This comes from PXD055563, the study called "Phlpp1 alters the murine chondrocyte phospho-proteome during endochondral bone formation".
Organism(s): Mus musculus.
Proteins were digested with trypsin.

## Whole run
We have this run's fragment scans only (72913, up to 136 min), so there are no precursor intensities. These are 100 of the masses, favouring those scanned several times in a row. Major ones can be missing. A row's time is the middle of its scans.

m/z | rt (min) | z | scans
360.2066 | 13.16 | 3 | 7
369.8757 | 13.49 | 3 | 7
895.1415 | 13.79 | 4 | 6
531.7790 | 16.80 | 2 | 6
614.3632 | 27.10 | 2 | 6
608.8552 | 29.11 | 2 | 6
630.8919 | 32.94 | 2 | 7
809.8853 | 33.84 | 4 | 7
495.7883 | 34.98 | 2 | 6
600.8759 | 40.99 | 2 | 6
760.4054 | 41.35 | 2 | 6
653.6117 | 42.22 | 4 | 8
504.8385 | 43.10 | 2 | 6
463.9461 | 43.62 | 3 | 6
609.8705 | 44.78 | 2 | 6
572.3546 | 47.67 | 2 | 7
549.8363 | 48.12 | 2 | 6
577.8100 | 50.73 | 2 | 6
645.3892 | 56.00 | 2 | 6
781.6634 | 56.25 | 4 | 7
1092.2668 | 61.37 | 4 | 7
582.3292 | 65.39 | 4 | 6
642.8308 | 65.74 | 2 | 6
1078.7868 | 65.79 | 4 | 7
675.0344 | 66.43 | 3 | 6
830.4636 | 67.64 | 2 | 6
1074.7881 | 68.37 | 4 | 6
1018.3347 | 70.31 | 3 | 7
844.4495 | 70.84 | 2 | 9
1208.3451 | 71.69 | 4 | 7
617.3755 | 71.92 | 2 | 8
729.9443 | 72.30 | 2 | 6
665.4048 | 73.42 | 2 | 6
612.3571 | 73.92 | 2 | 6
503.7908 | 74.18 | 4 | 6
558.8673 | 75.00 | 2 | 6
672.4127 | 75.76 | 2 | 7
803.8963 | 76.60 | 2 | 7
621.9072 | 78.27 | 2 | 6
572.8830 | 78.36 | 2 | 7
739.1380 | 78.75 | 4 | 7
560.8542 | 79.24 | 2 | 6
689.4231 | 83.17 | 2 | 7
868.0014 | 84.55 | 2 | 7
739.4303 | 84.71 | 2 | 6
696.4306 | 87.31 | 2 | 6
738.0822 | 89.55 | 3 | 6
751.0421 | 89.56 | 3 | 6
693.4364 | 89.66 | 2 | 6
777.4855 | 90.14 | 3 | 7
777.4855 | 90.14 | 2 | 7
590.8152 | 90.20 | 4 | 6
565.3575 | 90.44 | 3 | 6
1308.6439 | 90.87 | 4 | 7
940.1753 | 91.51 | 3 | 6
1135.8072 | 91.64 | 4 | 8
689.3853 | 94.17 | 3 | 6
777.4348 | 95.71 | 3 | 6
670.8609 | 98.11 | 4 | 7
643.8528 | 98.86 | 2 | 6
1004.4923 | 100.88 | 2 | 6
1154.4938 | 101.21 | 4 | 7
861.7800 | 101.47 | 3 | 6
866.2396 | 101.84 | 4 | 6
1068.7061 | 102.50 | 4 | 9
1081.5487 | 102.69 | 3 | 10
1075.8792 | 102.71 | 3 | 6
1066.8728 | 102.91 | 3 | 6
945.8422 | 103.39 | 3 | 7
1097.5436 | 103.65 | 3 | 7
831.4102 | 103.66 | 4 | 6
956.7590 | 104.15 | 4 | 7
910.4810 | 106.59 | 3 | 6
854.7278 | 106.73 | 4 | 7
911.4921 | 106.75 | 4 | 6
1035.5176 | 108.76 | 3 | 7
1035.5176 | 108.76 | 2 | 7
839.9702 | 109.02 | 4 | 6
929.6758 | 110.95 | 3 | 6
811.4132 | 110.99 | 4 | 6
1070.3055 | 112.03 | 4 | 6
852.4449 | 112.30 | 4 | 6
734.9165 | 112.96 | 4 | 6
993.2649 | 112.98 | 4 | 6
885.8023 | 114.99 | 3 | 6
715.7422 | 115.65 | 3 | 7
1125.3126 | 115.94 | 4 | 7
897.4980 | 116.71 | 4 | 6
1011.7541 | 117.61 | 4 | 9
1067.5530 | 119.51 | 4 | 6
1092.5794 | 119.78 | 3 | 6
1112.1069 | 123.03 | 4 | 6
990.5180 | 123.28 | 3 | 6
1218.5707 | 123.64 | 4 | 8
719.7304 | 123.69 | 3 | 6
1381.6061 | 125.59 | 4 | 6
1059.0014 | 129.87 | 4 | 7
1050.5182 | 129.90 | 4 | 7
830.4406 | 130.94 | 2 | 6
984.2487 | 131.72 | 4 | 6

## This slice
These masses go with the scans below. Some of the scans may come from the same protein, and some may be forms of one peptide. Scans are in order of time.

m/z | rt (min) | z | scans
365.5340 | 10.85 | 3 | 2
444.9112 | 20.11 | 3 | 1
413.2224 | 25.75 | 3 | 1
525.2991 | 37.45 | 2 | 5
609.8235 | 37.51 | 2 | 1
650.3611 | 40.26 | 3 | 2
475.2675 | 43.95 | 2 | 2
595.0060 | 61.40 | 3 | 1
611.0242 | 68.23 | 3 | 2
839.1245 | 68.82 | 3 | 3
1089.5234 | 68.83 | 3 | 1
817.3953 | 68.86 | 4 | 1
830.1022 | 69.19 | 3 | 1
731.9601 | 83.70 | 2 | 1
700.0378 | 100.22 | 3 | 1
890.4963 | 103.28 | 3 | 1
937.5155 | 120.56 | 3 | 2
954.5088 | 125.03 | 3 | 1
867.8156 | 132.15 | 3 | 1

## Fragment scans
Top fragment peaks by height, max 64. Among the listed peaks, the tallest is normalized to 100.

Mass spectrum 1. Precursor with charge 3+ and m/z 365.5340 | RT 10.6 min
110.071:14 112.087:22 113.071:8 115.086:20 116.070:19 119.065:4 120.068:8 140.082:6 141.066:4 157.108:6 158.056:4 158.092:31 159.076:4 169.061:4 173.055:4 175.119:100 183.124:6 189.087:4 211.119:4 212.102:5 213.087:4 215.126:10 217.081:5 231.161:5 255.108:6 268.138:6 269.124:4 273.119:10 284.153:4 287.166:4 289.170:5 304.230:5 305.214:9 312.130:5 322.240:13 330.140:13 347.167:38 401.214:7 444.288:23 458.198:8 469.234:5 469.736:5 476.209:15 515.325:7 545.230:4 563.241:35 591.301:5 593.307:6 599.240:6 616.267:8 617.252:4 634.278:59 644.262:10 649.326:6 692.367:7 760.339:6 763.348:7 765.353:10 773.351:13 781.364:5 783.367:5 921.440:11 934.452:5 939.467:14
Matched peaks:
175.119  y1
347.167  y3
476.209  y4
563.241  y5
634.278  y6
231.161  b1²⁺
157.108  y1-H2O
158.092  y1-NH3
273.119  y2-NH3
330.140  y3-NH3
458.198  y4-H2O
545.230  y5-H2O
616.267  y6-H2O
617.252  y6-NH3
515.325  b2-NH3
141.066  internal AS-H2O
159.076  internal AS
173.055  internal GD
189.087  internal SE-CO
217.081  internal SE
112.087  Imm-R-NH3
305.214  intact tag
Rank 1: [TMTpro]-RASEGDR
Chance of being right: 99%
Protein: Tensin-3 (Tns3, Q5SSZ5)

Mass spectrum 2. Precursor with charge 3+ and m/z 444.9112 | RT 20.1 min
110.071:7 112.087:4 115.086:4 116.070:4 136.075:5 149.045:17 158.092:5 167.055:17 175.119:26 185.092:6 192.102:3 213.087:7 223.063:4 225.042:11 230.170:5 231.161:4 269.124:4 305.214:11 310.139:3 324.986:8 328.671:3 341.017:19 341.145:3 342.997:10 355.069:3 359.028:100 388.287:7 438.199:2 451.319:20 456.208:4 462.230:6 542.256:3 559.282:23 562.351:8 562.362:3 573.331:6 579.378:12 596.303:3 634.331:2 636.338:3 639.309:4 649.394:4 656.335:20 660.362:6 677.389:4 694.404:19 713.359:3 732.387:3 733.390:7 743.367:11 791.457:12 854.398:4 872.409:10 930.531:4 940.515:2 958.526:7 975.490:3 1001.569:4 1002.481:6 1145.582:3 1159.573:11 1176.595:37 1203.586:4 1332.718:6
Matched peaks:
175.119  y1
462.230  y4
559.282  y5
656.335  y6
328.671  y6²⁺
743.367  y7
872.409  y8
231.161  b1²⁺
677.389  b3
958.526  b6
158.092  y1-NH3
542.256  y5-NH3
639.309  y6-NH3
854.398  y8-H2O
573.331  b2-NH3
660.362  b3-NH3
940.515  b6-H2O
562.362  a2
649.394  a3
930.531  a6
1332.718  parent
112.087  Imm-R-NH3
305.214  intact tag
Rank 1: [TMTpro]-RESPPSAER
Chance of being right: 99%
Protein: Tensin-3 (Tns3, Q5SSZ5)

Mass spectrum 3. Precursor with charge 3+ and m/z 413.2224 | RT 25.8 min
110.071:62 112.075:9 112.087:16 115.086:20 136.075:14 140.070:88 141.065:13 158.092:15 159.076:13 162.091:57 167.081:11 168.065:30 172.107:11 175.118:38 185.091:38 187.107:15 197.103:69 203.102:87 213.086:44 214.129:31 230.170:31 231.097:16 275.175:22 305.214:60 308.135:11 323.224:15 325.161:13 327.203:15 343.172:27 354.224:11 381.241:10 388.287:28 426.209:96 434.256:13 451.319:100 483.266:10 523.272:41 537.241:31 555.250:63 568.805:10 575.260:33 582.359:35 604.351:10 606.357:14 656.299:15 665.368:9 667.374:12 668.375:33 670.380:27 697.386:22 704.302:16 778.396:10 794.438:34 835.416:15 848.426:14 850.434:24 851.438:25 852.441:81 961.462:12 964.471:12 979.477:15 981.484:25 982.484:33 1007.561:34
Matched peaks:
451.319  y1
582.359  y2
697.386  y3
794.438  y4
1007.561  y6
568.805  y7²⁺
231.097  b2
656.299  b6
213.086  b2-H2O
426.209  b4-H2O
203.102  a2
325.161  internal EGR-H2O
343.172  internal EGR
112.087  Imm-R-NH3
305.214  intact tag
Rank 1: TEGRPDMK[TMTpro]
Chance of being right: 99%
Protein: Apolipoprotein M (Apom, Q9Z1R3)

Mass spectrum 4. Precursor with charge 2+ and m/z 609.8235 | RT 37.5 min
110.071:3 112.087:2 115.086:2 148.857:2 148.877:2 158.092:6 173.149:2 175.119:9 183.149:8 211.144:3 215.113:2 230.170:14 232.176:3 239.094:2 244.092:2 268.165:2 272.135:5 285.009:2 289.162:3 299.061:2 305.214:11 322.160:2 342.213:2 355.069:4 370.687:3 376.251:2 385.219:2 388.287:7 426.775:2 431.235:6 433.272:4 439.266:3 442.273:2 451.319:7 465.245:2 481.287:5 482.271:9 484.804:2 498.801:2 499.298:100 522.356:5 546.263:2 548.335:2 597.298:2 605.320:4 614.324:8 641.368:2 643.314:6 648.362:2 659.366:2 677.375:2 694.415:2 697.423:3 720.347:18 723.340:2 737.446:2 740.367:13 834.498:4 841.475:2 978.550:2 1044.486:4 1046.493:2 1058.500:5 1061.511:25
Matched peaks:
175.119  y1
289.162  y3
499.298  y5
614.324  y6
433.272  b1
605.320  b3
720.347  b4
158.092  y1-NH3
215.113  y2-NH3
272.135  y3-NH3
385.219  y4-NH3
482.271  y5-NH3
597.298  y6-NH3
183.149  internal PI-CO
211.144  internal PI
268.165  internal PIG
112.087  Imm-R-NH3
305.214  intact tag
Rank 1: [TMTpro]-QGDDPIGGR
Chance of being right: 99%
Protein: Tensin-3 (Tns3, Q5SSZ5)

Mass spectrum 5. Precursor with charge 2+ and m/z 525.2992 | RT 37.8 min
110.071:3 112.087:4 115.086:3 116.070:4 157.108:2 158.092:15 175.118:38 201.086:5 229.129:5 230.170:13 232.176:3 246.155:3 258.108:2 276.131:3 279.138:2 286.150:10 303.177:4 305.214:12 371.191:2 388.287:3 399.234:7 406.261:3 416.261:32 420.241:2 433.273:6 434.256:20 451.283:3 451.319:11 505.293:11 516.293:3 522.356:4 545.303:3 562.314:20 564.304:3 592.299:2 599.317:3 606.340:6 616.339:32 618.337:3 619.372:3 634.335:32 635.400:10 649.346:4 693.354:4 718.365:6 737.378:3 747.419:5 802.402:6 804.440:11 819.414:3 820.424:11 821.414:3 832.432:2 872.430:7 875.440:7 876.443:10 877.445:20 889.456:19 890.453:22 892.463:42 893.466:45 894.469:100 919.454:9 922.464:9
Matched peaks:
175.118  y1
246.155  y2
303.177  y3
416.261  y4
545.303  y5
616.339  y6
434.256  b1
505.293  b2
634.335  b3
747.419  b4
804.440  b5
157.108  y1-H2O
158.092  y1-NH3
229.129  y2-NH3
286.150  y3-NH3
399.234  y4-NH3
599.317  y6-NH3
406.261  a1
606.340  a3
516.293  parent-H2O²⁺
371.191  internal AELG
112.087  Imm-R-NH3
305.214  intact tag
Rank 1: [TMTpro]-EAELGAR
Chance of being right: 99%
Protein: Polyadenylate-binding protein 1 (Pabpc1, P29341) (or a close relative)

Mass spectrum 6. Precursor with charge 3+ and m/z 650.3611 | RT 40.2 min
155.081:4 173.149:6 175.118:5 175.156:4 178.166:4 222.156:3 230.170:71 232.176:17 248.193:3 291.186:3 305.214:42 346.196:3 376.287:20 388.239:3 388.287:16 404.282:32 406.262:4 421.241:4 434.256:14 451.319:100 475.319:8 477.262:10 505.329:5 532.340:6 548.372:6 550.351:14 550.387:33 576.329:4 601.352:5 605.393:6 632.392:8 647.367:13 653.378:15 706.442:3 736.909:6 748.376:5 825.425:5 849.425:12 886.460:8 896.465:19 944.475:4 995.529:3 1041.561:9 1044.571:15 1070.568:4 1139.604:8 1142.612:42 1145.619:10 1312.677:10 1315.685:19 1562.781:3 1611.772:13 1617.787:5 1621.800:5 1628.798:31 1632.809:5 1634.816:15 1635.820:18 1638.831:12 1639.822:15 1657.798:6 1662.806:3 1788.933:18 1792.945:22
Matched peaks:
451.319  y1
548.372  y2
605.393  y3
706.442  y4
601.352  y10²⁺
736.909  y13²⁺
477.262  b2
576.329  b3
748.376  b5
886.460  b6-H2O
944.475  b7-NH3
305.214  intact tag
Rank 1: [TMTpro]-GDVGDRGPGGATGPK[TMTpro]
Chance of being right: 98%
Protein: Collagen, type IX, alpha 3 (Col9a3, A2ACT7)

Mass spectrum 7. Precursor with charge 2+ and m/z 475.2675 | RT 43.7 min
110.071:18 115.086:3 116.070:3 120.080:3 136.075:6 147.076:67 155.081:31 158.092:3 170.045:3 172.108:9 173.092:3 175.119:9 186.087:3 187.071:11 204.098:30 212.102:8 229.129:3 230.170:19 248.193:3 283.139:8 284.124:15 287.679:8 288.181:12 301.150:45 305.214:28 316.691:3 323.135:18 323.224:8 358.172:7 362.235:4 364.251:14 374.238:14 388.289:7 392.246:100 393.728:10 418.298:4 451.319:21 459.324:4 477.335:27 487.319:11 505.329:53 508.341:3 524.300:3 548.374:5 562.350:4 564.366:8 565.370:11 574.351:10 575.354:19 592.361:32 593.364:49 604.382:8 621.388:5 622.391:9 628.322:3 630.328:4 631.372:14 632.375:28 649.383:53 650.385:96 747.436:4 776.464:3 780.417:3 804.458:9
Matched peaks:
147.076  y1
204.098  y2
301.150  y3
358.172  y4
392.246  b1
505.329  b2
592.361  b3
649.383  b4
186.087  y2-H2O
187.071  y2-NH3
283.139  y3-H2O
284.124  y3-NH3
487.319  b2-H2O
574.351  b3-H2O
631.372  b4-H2O
364.251  a1
477.335  a2
564.366  a3
621.388  a4
155.081  internal GP
212.102  internal GPG
305.214  intact tag
Rank 1: [TMTpro]-SLSGPGQ
Chance of being right: 99%
Protein: Actin-related protein 2/3 complex subunit 3 (Arpc3, Q9JM76)

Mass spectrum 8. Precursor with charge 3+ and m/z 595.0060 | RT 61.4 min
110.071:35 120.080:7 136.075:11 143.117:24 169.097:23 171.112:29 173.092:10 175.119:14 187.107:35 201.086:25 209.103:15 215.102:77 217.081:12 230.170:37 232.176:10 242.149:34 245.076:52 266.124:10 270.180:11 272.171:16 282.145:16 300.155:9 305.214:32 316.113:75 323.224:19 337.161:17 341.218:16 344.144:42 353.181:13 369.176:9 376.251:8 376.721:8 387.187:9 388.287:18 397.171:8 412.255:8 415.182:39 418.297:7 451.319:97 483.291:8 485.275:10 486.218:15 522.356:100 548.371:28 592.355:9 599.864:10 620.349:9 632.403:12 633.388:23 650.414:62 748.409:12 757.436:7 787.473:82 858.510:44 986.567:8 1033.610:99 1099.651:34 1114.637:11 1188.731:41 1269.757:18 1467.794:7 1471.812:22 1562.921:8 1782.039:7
Matched peaks:
451.319  y1
522.356  y2
650.414  y3
787.473  y4
858.510  y5
986.567  y6
1099.651  y7
599.864  y8²⁺
1269.757  y9
215.102  b2
344.144  b3
415.182  b4
632.403  y3-H2O
633.388  y3-NH3
485.275  y6-NH3²⁺
397.171  b4-H2O
187.107  a2
387.187  a4
143.117  internal AV-CO
171.112  internal AV
173.092  internal EA-CO
201.086  internal EA
209.103  internal AH
217.081  internal DE-CO
242.149  internal LQ
245.076  internal DE
266.124  internal HQ
270.180  internal VAV
282.145  internal EAV-H2O
300.155  internal EAV
316.113  internal DEA
337.161  internal QAH
341.218  internal VLQ
412.255  internal AVLQ
110.071  Imm-H
305.214  intact tag
Rank 1: VDEAVAVLQAHQAK[TMTpro]
Chance of being right: 99%
Protein: Polyadenylate-binding protein 1 (Pabpc1, P29341)

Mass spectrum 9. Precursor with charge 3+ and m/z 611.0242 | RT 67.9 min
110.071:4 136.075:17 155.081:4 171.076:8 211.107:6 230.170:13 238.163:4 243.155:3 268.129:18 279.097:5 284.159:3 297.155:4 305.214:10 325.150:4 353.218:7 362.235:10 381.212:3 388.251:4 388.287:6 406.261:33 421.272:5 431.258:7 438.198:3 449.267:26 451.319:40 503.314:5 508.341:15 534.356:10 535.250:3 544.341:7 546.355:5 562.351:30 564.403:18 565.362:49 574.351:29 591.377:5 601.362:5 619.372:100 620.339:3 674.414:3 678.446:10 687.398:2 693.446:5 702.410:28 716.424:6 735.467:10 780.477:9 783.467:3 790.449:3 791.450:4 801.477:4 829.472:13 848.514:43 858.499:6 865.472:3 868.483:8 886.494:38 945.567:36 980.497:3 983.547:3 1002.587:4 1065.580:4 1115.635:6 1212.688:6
Matched peaks:
451.319  y1
508.341  y2
565.362  y3
678.446  y4
735.467  y5
848.514  y6
945.567  y7
1002.587  y8
1115.635  y9
1212.688  y10
362.235  b1
449.267  b2
562.351  b3
619.372  b4
716.424  b5
829.472  b6
886.494  b7
983.547  b8
431.258  b2-H2O
544.341  b3-H2O
601.362  b4-H2O
868.483  b7-H2O
421.272  a2
534.356  a3
591.377  a4
801.477  a6
858.499  a7
155.081  internal GP
171.076  internal P[Oxidation]G
211.107  internal PP[Oxidation]
268.129  internal GPP[Oxidation]
284.159  internal P[Oxidation]GL
325.150  internal GPP[Oxidation]G
381.212  internal LGPP[Oxidation]
438.198  internal P[Oxidation]GPP[Oxidation]G
535.250  internal PP[Oxidation]GPP[Oxidation]G
305.214  intact tag
Rank 1: [TMTpro]-GSLGPP[Oxidation]GPP[Oxidation]GLGGK[TMTpro]
Chance of being right: 75%
Protein: Collagen, type IX, alpha 3 (Col9a3, A2ACT7), if the peptide is right

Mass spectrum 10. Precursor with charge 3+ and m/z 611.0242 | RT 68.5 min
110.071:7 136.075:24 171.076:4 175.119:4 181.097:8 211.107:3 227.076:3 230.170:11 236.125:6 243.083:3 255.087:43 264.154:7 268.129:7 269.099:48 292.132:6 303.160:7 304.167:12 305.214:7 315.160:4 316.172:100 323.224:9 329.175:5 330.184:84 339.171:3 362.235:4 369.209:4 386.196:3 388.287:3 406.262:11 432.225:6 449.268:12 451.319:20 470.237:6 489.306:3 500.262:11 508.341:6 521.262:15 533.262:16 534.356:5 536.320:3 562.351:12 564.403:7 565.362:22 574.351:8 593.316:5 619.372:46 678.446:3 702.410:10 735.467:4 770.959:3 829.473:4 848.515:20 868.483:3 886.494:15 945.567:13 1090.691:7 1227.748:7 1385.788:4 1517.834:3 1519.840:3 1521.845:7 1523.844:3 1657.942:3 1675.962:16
Matched peaks:
451.319  y1
508.341  y2
565.362  y3
678.446  y4
735.467  y5
848.515  y6
945.567  y7
362.235  b1
449.268  b2
562.351  b3
619.372  b4
829.473  b6
886.494  b7
868.483  b7-H2O
534.356  a3
268.129  internal GPP[Oxidation]
305.214  intact tag
Rank 1: [TMTpro]-GSLGPP[Oxidation]GPP[Oxidation]GLGGK[TMTpro]
Chance of being right: 70%
Protein: Collagen, type IX, alpha 3 (Col9a3, A2ACT7), if the peptide is right

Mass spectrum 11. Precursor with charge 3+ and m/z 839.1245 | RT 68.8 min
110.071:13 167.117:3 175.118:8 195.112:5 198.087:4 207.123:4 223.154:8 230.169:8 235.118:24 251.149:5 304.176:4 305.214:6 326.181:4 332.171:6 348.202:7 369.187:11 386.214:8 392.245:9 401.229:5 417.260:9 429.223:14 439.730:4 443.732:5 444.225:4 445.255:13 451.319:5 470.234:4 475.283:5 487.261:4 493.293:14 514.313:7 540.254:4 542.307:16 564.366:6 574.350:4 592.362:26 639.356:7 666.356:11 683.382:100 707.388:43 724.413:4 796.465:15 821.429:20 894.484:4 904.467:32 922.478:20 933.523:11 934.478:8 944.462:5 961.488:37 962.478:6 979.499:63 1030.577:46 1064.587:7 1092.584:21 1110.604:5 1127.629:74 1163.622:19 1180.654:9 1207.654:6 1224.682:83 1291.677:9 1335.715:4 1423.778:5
Matched peaks:
175.118  y1
386.214  y3
487.261  y4
683.382  y6
796.465  y7
933.523  y8
1030.577  y9
1127.629  y10
1224.682  y11
1423.778  y13
392.245  b1
493.293  b2
592.362  b3
707.388  b4
821.429  b5
922.478  b6
979.499  b7
1092.584  b8
1163.622  b9
1291.677  b10
369.187  y3-NH3
470.234  y4-NH3
666.356  y6-NH3
1110.604  y10-NH3
1207.654  y11-NH3
1335.715  y12-NH3
475.283  b2-H2O
574.350  b3-H2O
904.467  b6-H2O
961.488  b7-H2O
962.478  b7-NH3
564.366  a3
894.484  a6
1064.587  a8
167.117  internal PP-CO
195.112  internal PP
207.123  internal PH-CO
223.154  internal HI-CO
235.118  internal PH
251.149  internal HI
332.171  internal PPH
348.202  internal PHI
429.223  internal PPPH
445.255  internal PPHI
542.307  internal PPPHI
639.356  internal PPPHIP
110.071  Imm-H
305.214  intact tag
Rank 1: [TMTpro]-STVDNTGLAQPPPHIPVTPNR
Chance of being right: 99%
Protein: Tensin-3 (Tns3, Q5SSZ5)

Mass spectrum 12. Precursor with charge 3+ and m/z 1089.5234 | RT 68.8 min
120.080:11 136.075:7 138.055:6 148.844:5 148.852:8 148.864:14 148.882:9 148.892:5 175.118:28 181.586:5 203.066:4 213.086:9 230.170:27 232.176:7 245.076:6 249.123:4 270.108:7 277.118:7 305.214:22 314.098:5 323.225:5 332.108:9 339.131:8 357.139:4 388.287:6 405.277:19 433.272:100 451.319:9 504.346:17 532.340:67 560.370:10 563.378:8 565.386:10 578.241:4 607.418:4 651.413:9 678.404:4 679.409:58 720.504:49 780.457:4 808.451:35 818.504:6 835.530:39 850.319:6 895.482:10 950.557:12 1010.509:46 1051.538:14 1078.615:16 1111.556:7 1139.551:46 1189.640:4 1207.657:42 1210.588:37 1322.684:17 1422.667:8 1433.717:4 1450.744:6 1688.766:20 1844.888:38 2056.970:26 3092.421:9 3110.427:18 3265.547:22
Matched peaks:
175.118  y1
607.418  y2
720.504  y3
835.530  y4
950.557  y5
1078.615  y6
1207.657  y7
1322.684  y8
1450.744  y9
1844.888  y13
2056.970  y15
433.272  b1
532.340  b2
679.409  b3
808.451  b4
895.482  b5
1010.509  b6
1139.551  b7
1210.588  b8
1422.667  b10
3092.421  b22
818.504  y4-NH3
1189.640  y7-H2O
1433.717  y9-NH3
405.277  a1
504.346  a2
651.413  a3
780.457  a4
1111.556  a7
203.066  internal SD
213.086  internal PD
245.076  internal DE
249.123  internal FE-CO
270.108  internal PDG
277.118  internal FE
314.098  internal ESD-H2O
332.108  internal ESD
357.139  internal PDGS
120.080  Imm-F
136.075  Imm-Y
305.214  intact tag
Rank 1: [TMTpro]-QVFESDEAPDGSSYQDEQDDLK[TMTpro]R
Chance of being right: 99%
Protein: Dedicator of cytokinesis protein 7 (Dock7, Q8R1A4)

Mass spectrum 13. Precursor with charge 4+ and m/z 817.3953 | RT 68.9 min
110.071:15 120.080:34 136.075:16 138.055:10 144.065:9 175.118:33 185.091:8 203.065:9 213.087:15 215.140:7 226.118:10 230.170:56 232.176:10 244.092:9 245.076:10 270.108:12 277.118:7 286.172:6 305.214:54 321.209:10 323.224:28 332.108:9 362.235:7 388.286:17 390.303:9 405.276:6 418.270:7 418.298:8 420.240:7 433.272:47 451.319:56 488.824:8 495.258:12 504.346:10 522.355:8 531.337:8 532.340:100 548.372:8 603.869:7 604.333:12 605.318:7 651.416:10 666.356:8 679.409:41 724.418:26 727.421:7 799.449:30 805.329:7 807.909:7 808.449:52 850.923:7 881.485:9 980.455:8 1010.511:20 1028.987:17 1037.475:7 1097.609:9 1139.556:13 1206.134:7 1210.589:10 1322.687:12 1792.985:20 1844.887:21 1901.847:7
Same neutral mass as scan 12, in a different charge state and at about the same time. The peaks in common include scan 12's b3, b4, b6, b7, b8, y1, y8 and y13.
Matched peaks:
175.118  y1
418.270  y4²⁺
604.333  y7²⁺
1322.687  y8
850.923  y11²⁺
1844.887  y13
980.455  y14²⁺
1028.987  y15²⁺
433.272  b1
532.340  b2
679.409  b3
808.449  b4
1010.511  b6
1139.556  b7
1210.589  b8
405.276  a1
504.346  a2
651.416  a3
185.091  internal PD-CO
203.065  internal SD
213.087  internal PD
244.092  internal QD
245.076  internal DE
270.108  internal PDG
277.118  internal FE
332.108  internal ESD
120.080  Imm-F
136.075  Imm-Y
305.214  intact tag
Rank 1: [TMTpro]-QVFESDEAPDGSSYQDEQDDLK[TMTpro]R
Chance of being right: 99%
Protein: Dedicator of cytokinesis protein 7 (Dock7, Q8R1A4)

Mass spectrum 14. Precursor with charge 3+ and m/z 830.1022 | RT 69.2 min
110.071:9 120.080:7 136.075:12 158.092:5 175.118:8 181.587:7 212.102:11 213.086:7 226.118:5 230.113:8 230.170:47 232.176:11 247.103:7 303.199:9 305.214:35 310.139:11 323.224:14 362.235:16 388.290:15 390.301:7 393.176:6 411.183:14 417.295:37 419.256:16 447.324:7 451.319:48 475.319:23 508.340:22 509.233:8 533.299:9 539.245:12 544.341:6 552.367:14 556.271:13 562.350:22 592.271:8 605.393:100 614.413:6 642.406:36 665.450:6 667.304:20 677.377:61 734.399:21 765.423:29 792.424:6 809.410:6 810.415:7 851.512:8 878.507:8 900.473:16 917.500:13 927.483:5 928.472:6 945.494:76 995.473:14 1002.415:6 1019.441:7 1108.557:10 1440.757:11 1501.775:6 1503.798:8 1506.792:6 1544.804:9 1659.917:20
Matched peaks:
451.319  y1
508.340  y2
605.393  y3
303.199  y3²⁺
765.423  y4
878.507  y5
1544.804  y11
362.235  b1
475.319  b2
562.350  b3
544.341  b3-H2O
927.483  b7-NH3
447.324  a2
310.139  internal PPD
411.183  internal PPDT
539.245  internal PPDTQ
667.304  internal PPDTQQ
305.214  intact tag
Rank 1: [TMTpro]-GISNGPNPPDTQQLC[Carbamidomethyl]PGK[TMTpro]
Chance of being right: 90%
Protein: Tensin-3 (Tns3, Q5SSZ5)

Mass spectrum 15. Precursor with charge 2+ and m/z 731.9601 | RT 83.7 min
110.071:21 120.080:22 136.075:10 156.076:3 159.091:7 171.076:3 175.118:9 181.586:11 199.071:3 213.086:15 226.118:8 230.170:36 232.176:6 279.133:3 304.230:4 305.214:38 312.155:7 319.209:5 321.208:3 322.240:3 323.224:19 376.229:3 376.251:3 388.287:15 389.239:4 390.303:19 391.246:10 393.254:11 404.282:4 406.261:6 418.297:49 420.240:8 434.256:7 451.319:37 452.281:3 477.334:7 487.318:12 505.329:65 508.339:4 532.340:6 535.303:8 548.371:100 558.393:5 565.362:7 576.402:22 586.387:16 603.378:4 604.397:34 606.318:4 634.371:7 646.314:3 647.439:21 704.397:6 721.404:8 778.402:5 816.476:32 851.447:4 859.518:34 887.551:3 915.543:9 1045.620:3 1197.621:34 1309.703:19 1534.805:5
Matched peaks:
451.319  y1
548.371  y2
647.439  y3
859.518  y5
1045.620  y7
418.297  b1
505.329  b2
604.397  b3
816.476  b5
915.543  b6
487.318  b2-H2O
586.387  b3-H2O
390.303  a1
477.334  a2
576.402  a3
887.551  a6
213.086  internal PD
312.155  internal VPD
305.214  intact tag
Rank 1: [TMTpro]-LSVPDVPK[TMTpro]
Chance of being right: 99%
Protein: Dedicator of cytokinesis protein 7 (Dock7, Q8R1A4)

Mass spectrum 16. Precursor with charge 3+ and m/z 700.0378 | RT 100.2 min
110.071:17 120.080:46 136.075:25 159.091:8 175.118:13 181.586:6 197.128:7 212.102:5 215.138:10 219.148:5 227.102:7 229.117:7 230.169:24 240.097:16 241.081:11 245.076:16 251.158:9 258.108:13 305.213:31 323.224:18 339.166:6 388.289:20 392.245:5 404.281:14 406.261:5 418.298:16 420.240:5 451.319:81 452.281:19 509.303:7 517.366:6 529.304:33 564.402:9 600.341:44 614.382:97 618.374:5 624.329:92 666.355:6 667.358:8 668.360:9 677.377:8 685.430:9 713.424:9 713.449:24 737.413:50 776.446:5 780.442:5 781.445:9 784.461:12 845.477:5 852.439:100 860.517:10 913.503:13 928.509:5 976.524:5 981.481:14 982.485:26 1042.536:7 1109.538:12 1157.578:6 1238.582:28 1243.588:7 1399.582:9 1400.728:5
Matched peaks:
451.319  y1
614.382  y2
713.449  y3
860.517  y4
452.281  b1
509.303  b2
624.329  b3
737.413  b4
852.439  b5
981.481  b6
1109.538  b7
1238.582  b8
229.117  internal DL
240.097  internal EQ-H2O
245.076  internal DE
258.108  internal EQ
120.080  Imm-F
136.075  Imm-Y
305.213  intact tag
Rank 1: [TMTpro]-FGDLDEQEFVYK[TMTpro]
Chance of being right: 99%
Protein: Dedicator of cytokinesis protein 7 (Dock7, Q8R1A4) (or a close relative)

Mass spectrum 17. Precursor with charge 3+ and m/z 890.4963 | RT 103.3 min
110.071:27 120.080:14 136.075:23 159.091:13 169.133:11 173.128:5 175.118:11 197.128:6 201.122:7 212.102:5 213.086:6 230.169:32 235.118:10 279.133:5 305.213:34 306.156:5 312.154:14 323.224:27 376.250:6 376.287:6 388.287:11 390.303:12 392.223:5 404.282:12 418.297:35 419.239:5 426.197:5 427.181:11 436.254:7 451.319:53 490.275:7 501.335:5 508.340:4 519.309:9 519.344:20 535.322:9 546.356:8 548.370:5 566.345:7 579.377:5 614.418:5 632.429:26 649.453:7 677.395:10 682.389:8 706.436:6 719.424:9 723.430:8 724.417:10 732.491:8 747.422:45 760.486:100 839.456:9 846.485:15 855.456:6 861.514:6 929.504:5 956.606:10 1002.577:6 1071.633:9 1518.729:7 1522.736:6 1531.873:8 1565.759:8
Matched peaks:
451.319  y1
566.345  y2
724.417  y4
855.456  y5
418.297  b1
519.344  b2
632.429  b3
760.486  b4
956.606  b6
1071.633  b7
501.335  b2-H2O
614.418  b3-H2O
390.303  a1
732.491  a4
312.154  internal PVD
426.197  internal PVDN
305.213  intact tag
Rank 1: [TMTpro]-LTLQPVDNSTISLQMGTN[Deamidated]K[TMTpro]
Chance of being right: 99%
Protein: Calponin-3 (Cnn3, Q9DAW9)

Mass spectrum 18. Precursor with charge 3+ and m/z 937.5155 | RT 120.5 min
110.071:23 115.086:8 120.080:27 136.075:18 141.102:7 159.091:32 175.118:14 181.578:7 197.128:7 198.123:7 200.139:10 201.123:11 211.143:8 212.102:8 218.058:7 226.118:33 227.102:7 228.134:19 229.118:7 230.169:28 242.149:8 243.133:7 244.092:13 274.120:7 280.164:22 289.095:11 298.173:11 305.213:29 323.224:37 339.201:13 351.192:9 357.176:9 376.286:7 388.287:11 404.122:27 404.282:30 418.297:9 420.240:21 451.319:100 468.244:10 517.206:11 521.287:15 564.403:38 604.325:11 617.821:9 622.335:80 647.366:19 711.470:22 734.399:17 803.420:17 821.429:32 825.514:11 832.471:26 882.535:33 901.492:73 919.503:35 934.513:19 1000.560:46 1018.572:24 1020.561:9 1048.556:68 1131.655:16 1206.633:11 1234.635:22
Matched peaks:
451.319  y1
564.403  y2
711.470  y3
825.514  y4
882.535  y5
404.282  b1
647.366  b3
734.399  b4
821.429  b5
934.513  b6
1048.556  b7
1234.635  b8
803.420  b5-H2O
376.286  a1
1020.561  a7
1206.633  a8
339.201  internal PQL
357.176  internal LEN
468.244  internal PQLE
120.080  Imm-F
159.091  Imm-W
305.213  intact tag
Rank 1: [TMTpro]-VNESSLNWPQLENIGNFIK[TMTpro]
Chance of being right: 99%
Protein: Calponin-3 (Cnn3, Q9DAW9)

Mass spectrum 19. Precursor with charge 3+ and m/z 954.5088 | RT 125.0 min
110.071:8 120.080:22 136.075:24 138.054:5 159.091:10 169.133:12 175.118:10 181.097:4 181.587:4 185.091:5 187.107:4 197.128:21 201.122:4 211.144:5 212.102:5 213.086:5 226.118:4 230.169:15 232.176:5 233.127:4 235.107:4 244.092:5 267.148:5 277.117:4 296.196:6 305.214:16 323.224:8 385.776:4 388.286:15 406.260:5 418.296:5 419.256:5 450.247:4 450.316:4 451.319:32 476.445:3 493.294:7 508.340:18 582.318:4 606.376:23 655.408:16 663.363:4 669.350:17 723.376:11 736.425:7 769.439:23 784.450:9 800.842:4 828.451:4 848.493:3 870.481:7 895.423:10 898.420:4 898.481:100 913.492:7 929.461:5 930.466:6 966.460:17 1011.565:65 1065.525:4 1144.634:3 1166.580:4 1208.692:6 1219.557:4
Matched peaks:
451.319  y1
508.340  y2
655.408  y3
784.450  y4
913.492  y5
406.260  b1
493.294  b2
606.376  b3
769.439  b4
898.481  b5
1011.565  b6
870.481  a5
169.133  internal PV-CO
187.107  internal VS
197.128  internal PV
201.122  internal SL
211.144  internal IP
235.107  internal SF
277.117  internal FE
296.196  internal PVV
120.080  Imm-F
136.075  Imm-Y
305.214  intact tag
Rank 1: [TMTpro]-TSLYEIPVVSSSSFFEEFGK[TMTpro]
Chance of being right: 99%
Protein: Inhibitor of Bruton tyrosine kinase (Ibtk, Q6ZPR6)

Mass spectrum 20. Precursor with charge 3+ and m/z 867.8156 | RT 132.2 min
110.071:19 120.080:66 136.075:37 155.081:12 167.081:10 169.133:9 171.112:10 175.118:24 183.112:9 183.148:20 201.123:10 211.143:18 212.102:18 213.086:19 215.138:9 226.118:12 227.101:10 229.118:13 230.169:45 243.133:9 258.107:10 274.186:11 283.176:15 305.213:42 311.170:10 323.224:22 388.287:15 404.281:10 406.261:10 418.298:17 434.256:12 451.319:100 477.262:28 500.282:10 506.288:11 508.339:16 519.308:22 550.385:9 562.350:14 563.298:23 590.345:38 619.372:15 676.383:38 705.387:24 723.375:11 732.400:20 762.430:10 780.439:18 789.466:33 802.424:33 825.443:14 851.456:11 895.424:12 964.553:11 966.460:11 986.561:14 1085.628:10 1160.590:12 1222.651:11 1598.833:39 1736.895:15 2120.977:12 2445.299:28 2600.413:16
Matched peaks:
451.319  y1
825.443  y4
1160.590  y7
1598.833  y11
434.256  b1
563.298  b2
676.383  b3
789.466  b4
562.350  y2-NH3
406.261  a1
305.213  intact tag
Rank 1: [TMTpro]-EEIILTPIEVAIEDMQK[TMTpro] plus a sodium ion in place of a proton (+21.982 Da), site not determined
Chance of being right: 90%
Protein: Dedicator of cytokinesis protein 7 (Dock7, Q8R1A4)

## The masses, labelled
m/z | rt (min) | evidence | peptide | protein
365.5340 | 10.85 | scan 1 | [TMTpro]-RASEGDR | Tns3
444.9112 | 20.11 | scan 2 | [TMTpro]-RESPPSAER | Tns3
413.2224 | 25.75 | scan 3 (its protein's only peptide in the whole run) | TEGRPDMK[TMTpro] | Apom (rests on one peptide)
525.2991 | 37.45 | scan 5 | [TMTpro]-EAELGAR | Pabpc1 (or a close relative)
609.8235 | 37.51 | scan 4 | [TMTpro]-QGDDPIGGR | Tns3
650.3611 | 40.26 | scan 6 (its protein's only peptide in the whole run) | [TMTpro]-GDVGDRGPGGATGPK[TMTpro] | Col9a3 (rests on one peptide)
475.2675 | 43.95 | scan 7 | [TMTpro]-SLSGPGQ | Arpc3
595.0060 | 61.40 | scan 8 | VDEAVAVLQAHQAK[TMTpro] | Pabpc1
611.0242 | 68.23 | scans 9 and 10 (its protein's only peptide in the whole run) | [TMTpro]-GSLGPP[Oxidation]GPP[Oxidation]GLGGK[TMTpro] (uncertain) | Col9a3, if the peptide is right (rests on one peptide)
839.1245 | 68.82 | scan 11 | [TMTpro]-STVDNTGLAQPPPHIPVTPNR | Tns3
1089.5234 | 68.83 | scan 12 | [TMTpro]-QVFESDEAPDGSSYQDEQDDLK[TMTpro]R | Dock7
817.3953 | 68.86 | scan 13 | [TMTpro]-QVFESDEAPDGSSYQDEQDDLK[TMTpro]R | Dock7
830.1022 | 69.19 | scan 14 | [TMTpro]-GISNGPNPPDTQQLC[Carbamidomethyl]PGK[TMTpro] | Tns3
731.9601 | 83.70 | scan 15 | [TMTpro]-LSVPDVPK[TMTpro] | Dock7
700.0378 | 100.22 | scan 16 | [TMTpro]-FGDLDEQEFVYK[TMTpro] | Dock7 (or a close relative)
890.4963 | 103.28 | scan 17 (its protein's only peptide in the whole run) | [TMTpro]-LTLQPVDNSTISLQMGTN[Deamidated]K[TMTpro] | Cnn3 (rests on one peptide)
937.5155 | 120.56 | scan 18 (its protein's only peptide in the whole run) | [TMTpro]-VNESSLNWPQLENIGNFIK[TMTpro] | Cnn3 (rests on one peptide)
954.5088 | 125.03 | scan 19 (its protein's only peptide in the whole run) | [TMTpro]-TSLYEIPVVSSSSFFEEFGK[TMTpro] | Ibtk (rests on one peptide)
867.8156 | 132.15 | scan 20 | [TMTpro]-EEIILTPIEVAIEDMQK[TMTpro], carrying a sodium ion in place of a proton (+21.982 Da) at an undetermined site | Dock7

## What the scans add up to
- Scans 1, 2, 4, 11 and 14: 5 peptides of Tensin-3 (Tns3, Q5SSZ5). These scans cover residues 615-635, 646-663, 756-764, 932-940 and 1098-1104 of its 1440 residues.
- Scans 5 and 8: 2 peptides of Polyadenylate-binding protein 1 (Pabpc1, P29341). These scans cover residues 180-186 and 607-620 of its 636 residues. 1 of the peptides could also come from a close relative.
- Scans 12, 13, 15, 16 and 20: 4 peptides of Dedicator of cytokinesis protein 7 (Dock7, Q8R1A4). These scans cover residues 156-178, 251-258, 1842-1853 and 1976-1992 of its 2130 residues. 1 of the peptides could also come from a close relative.
- Scans 17 and 18: 2 peptides of Calponin-3 (Cnn3, Q9DAW9). These scans cover residues 73-91 and 233-251 of its 330 residues.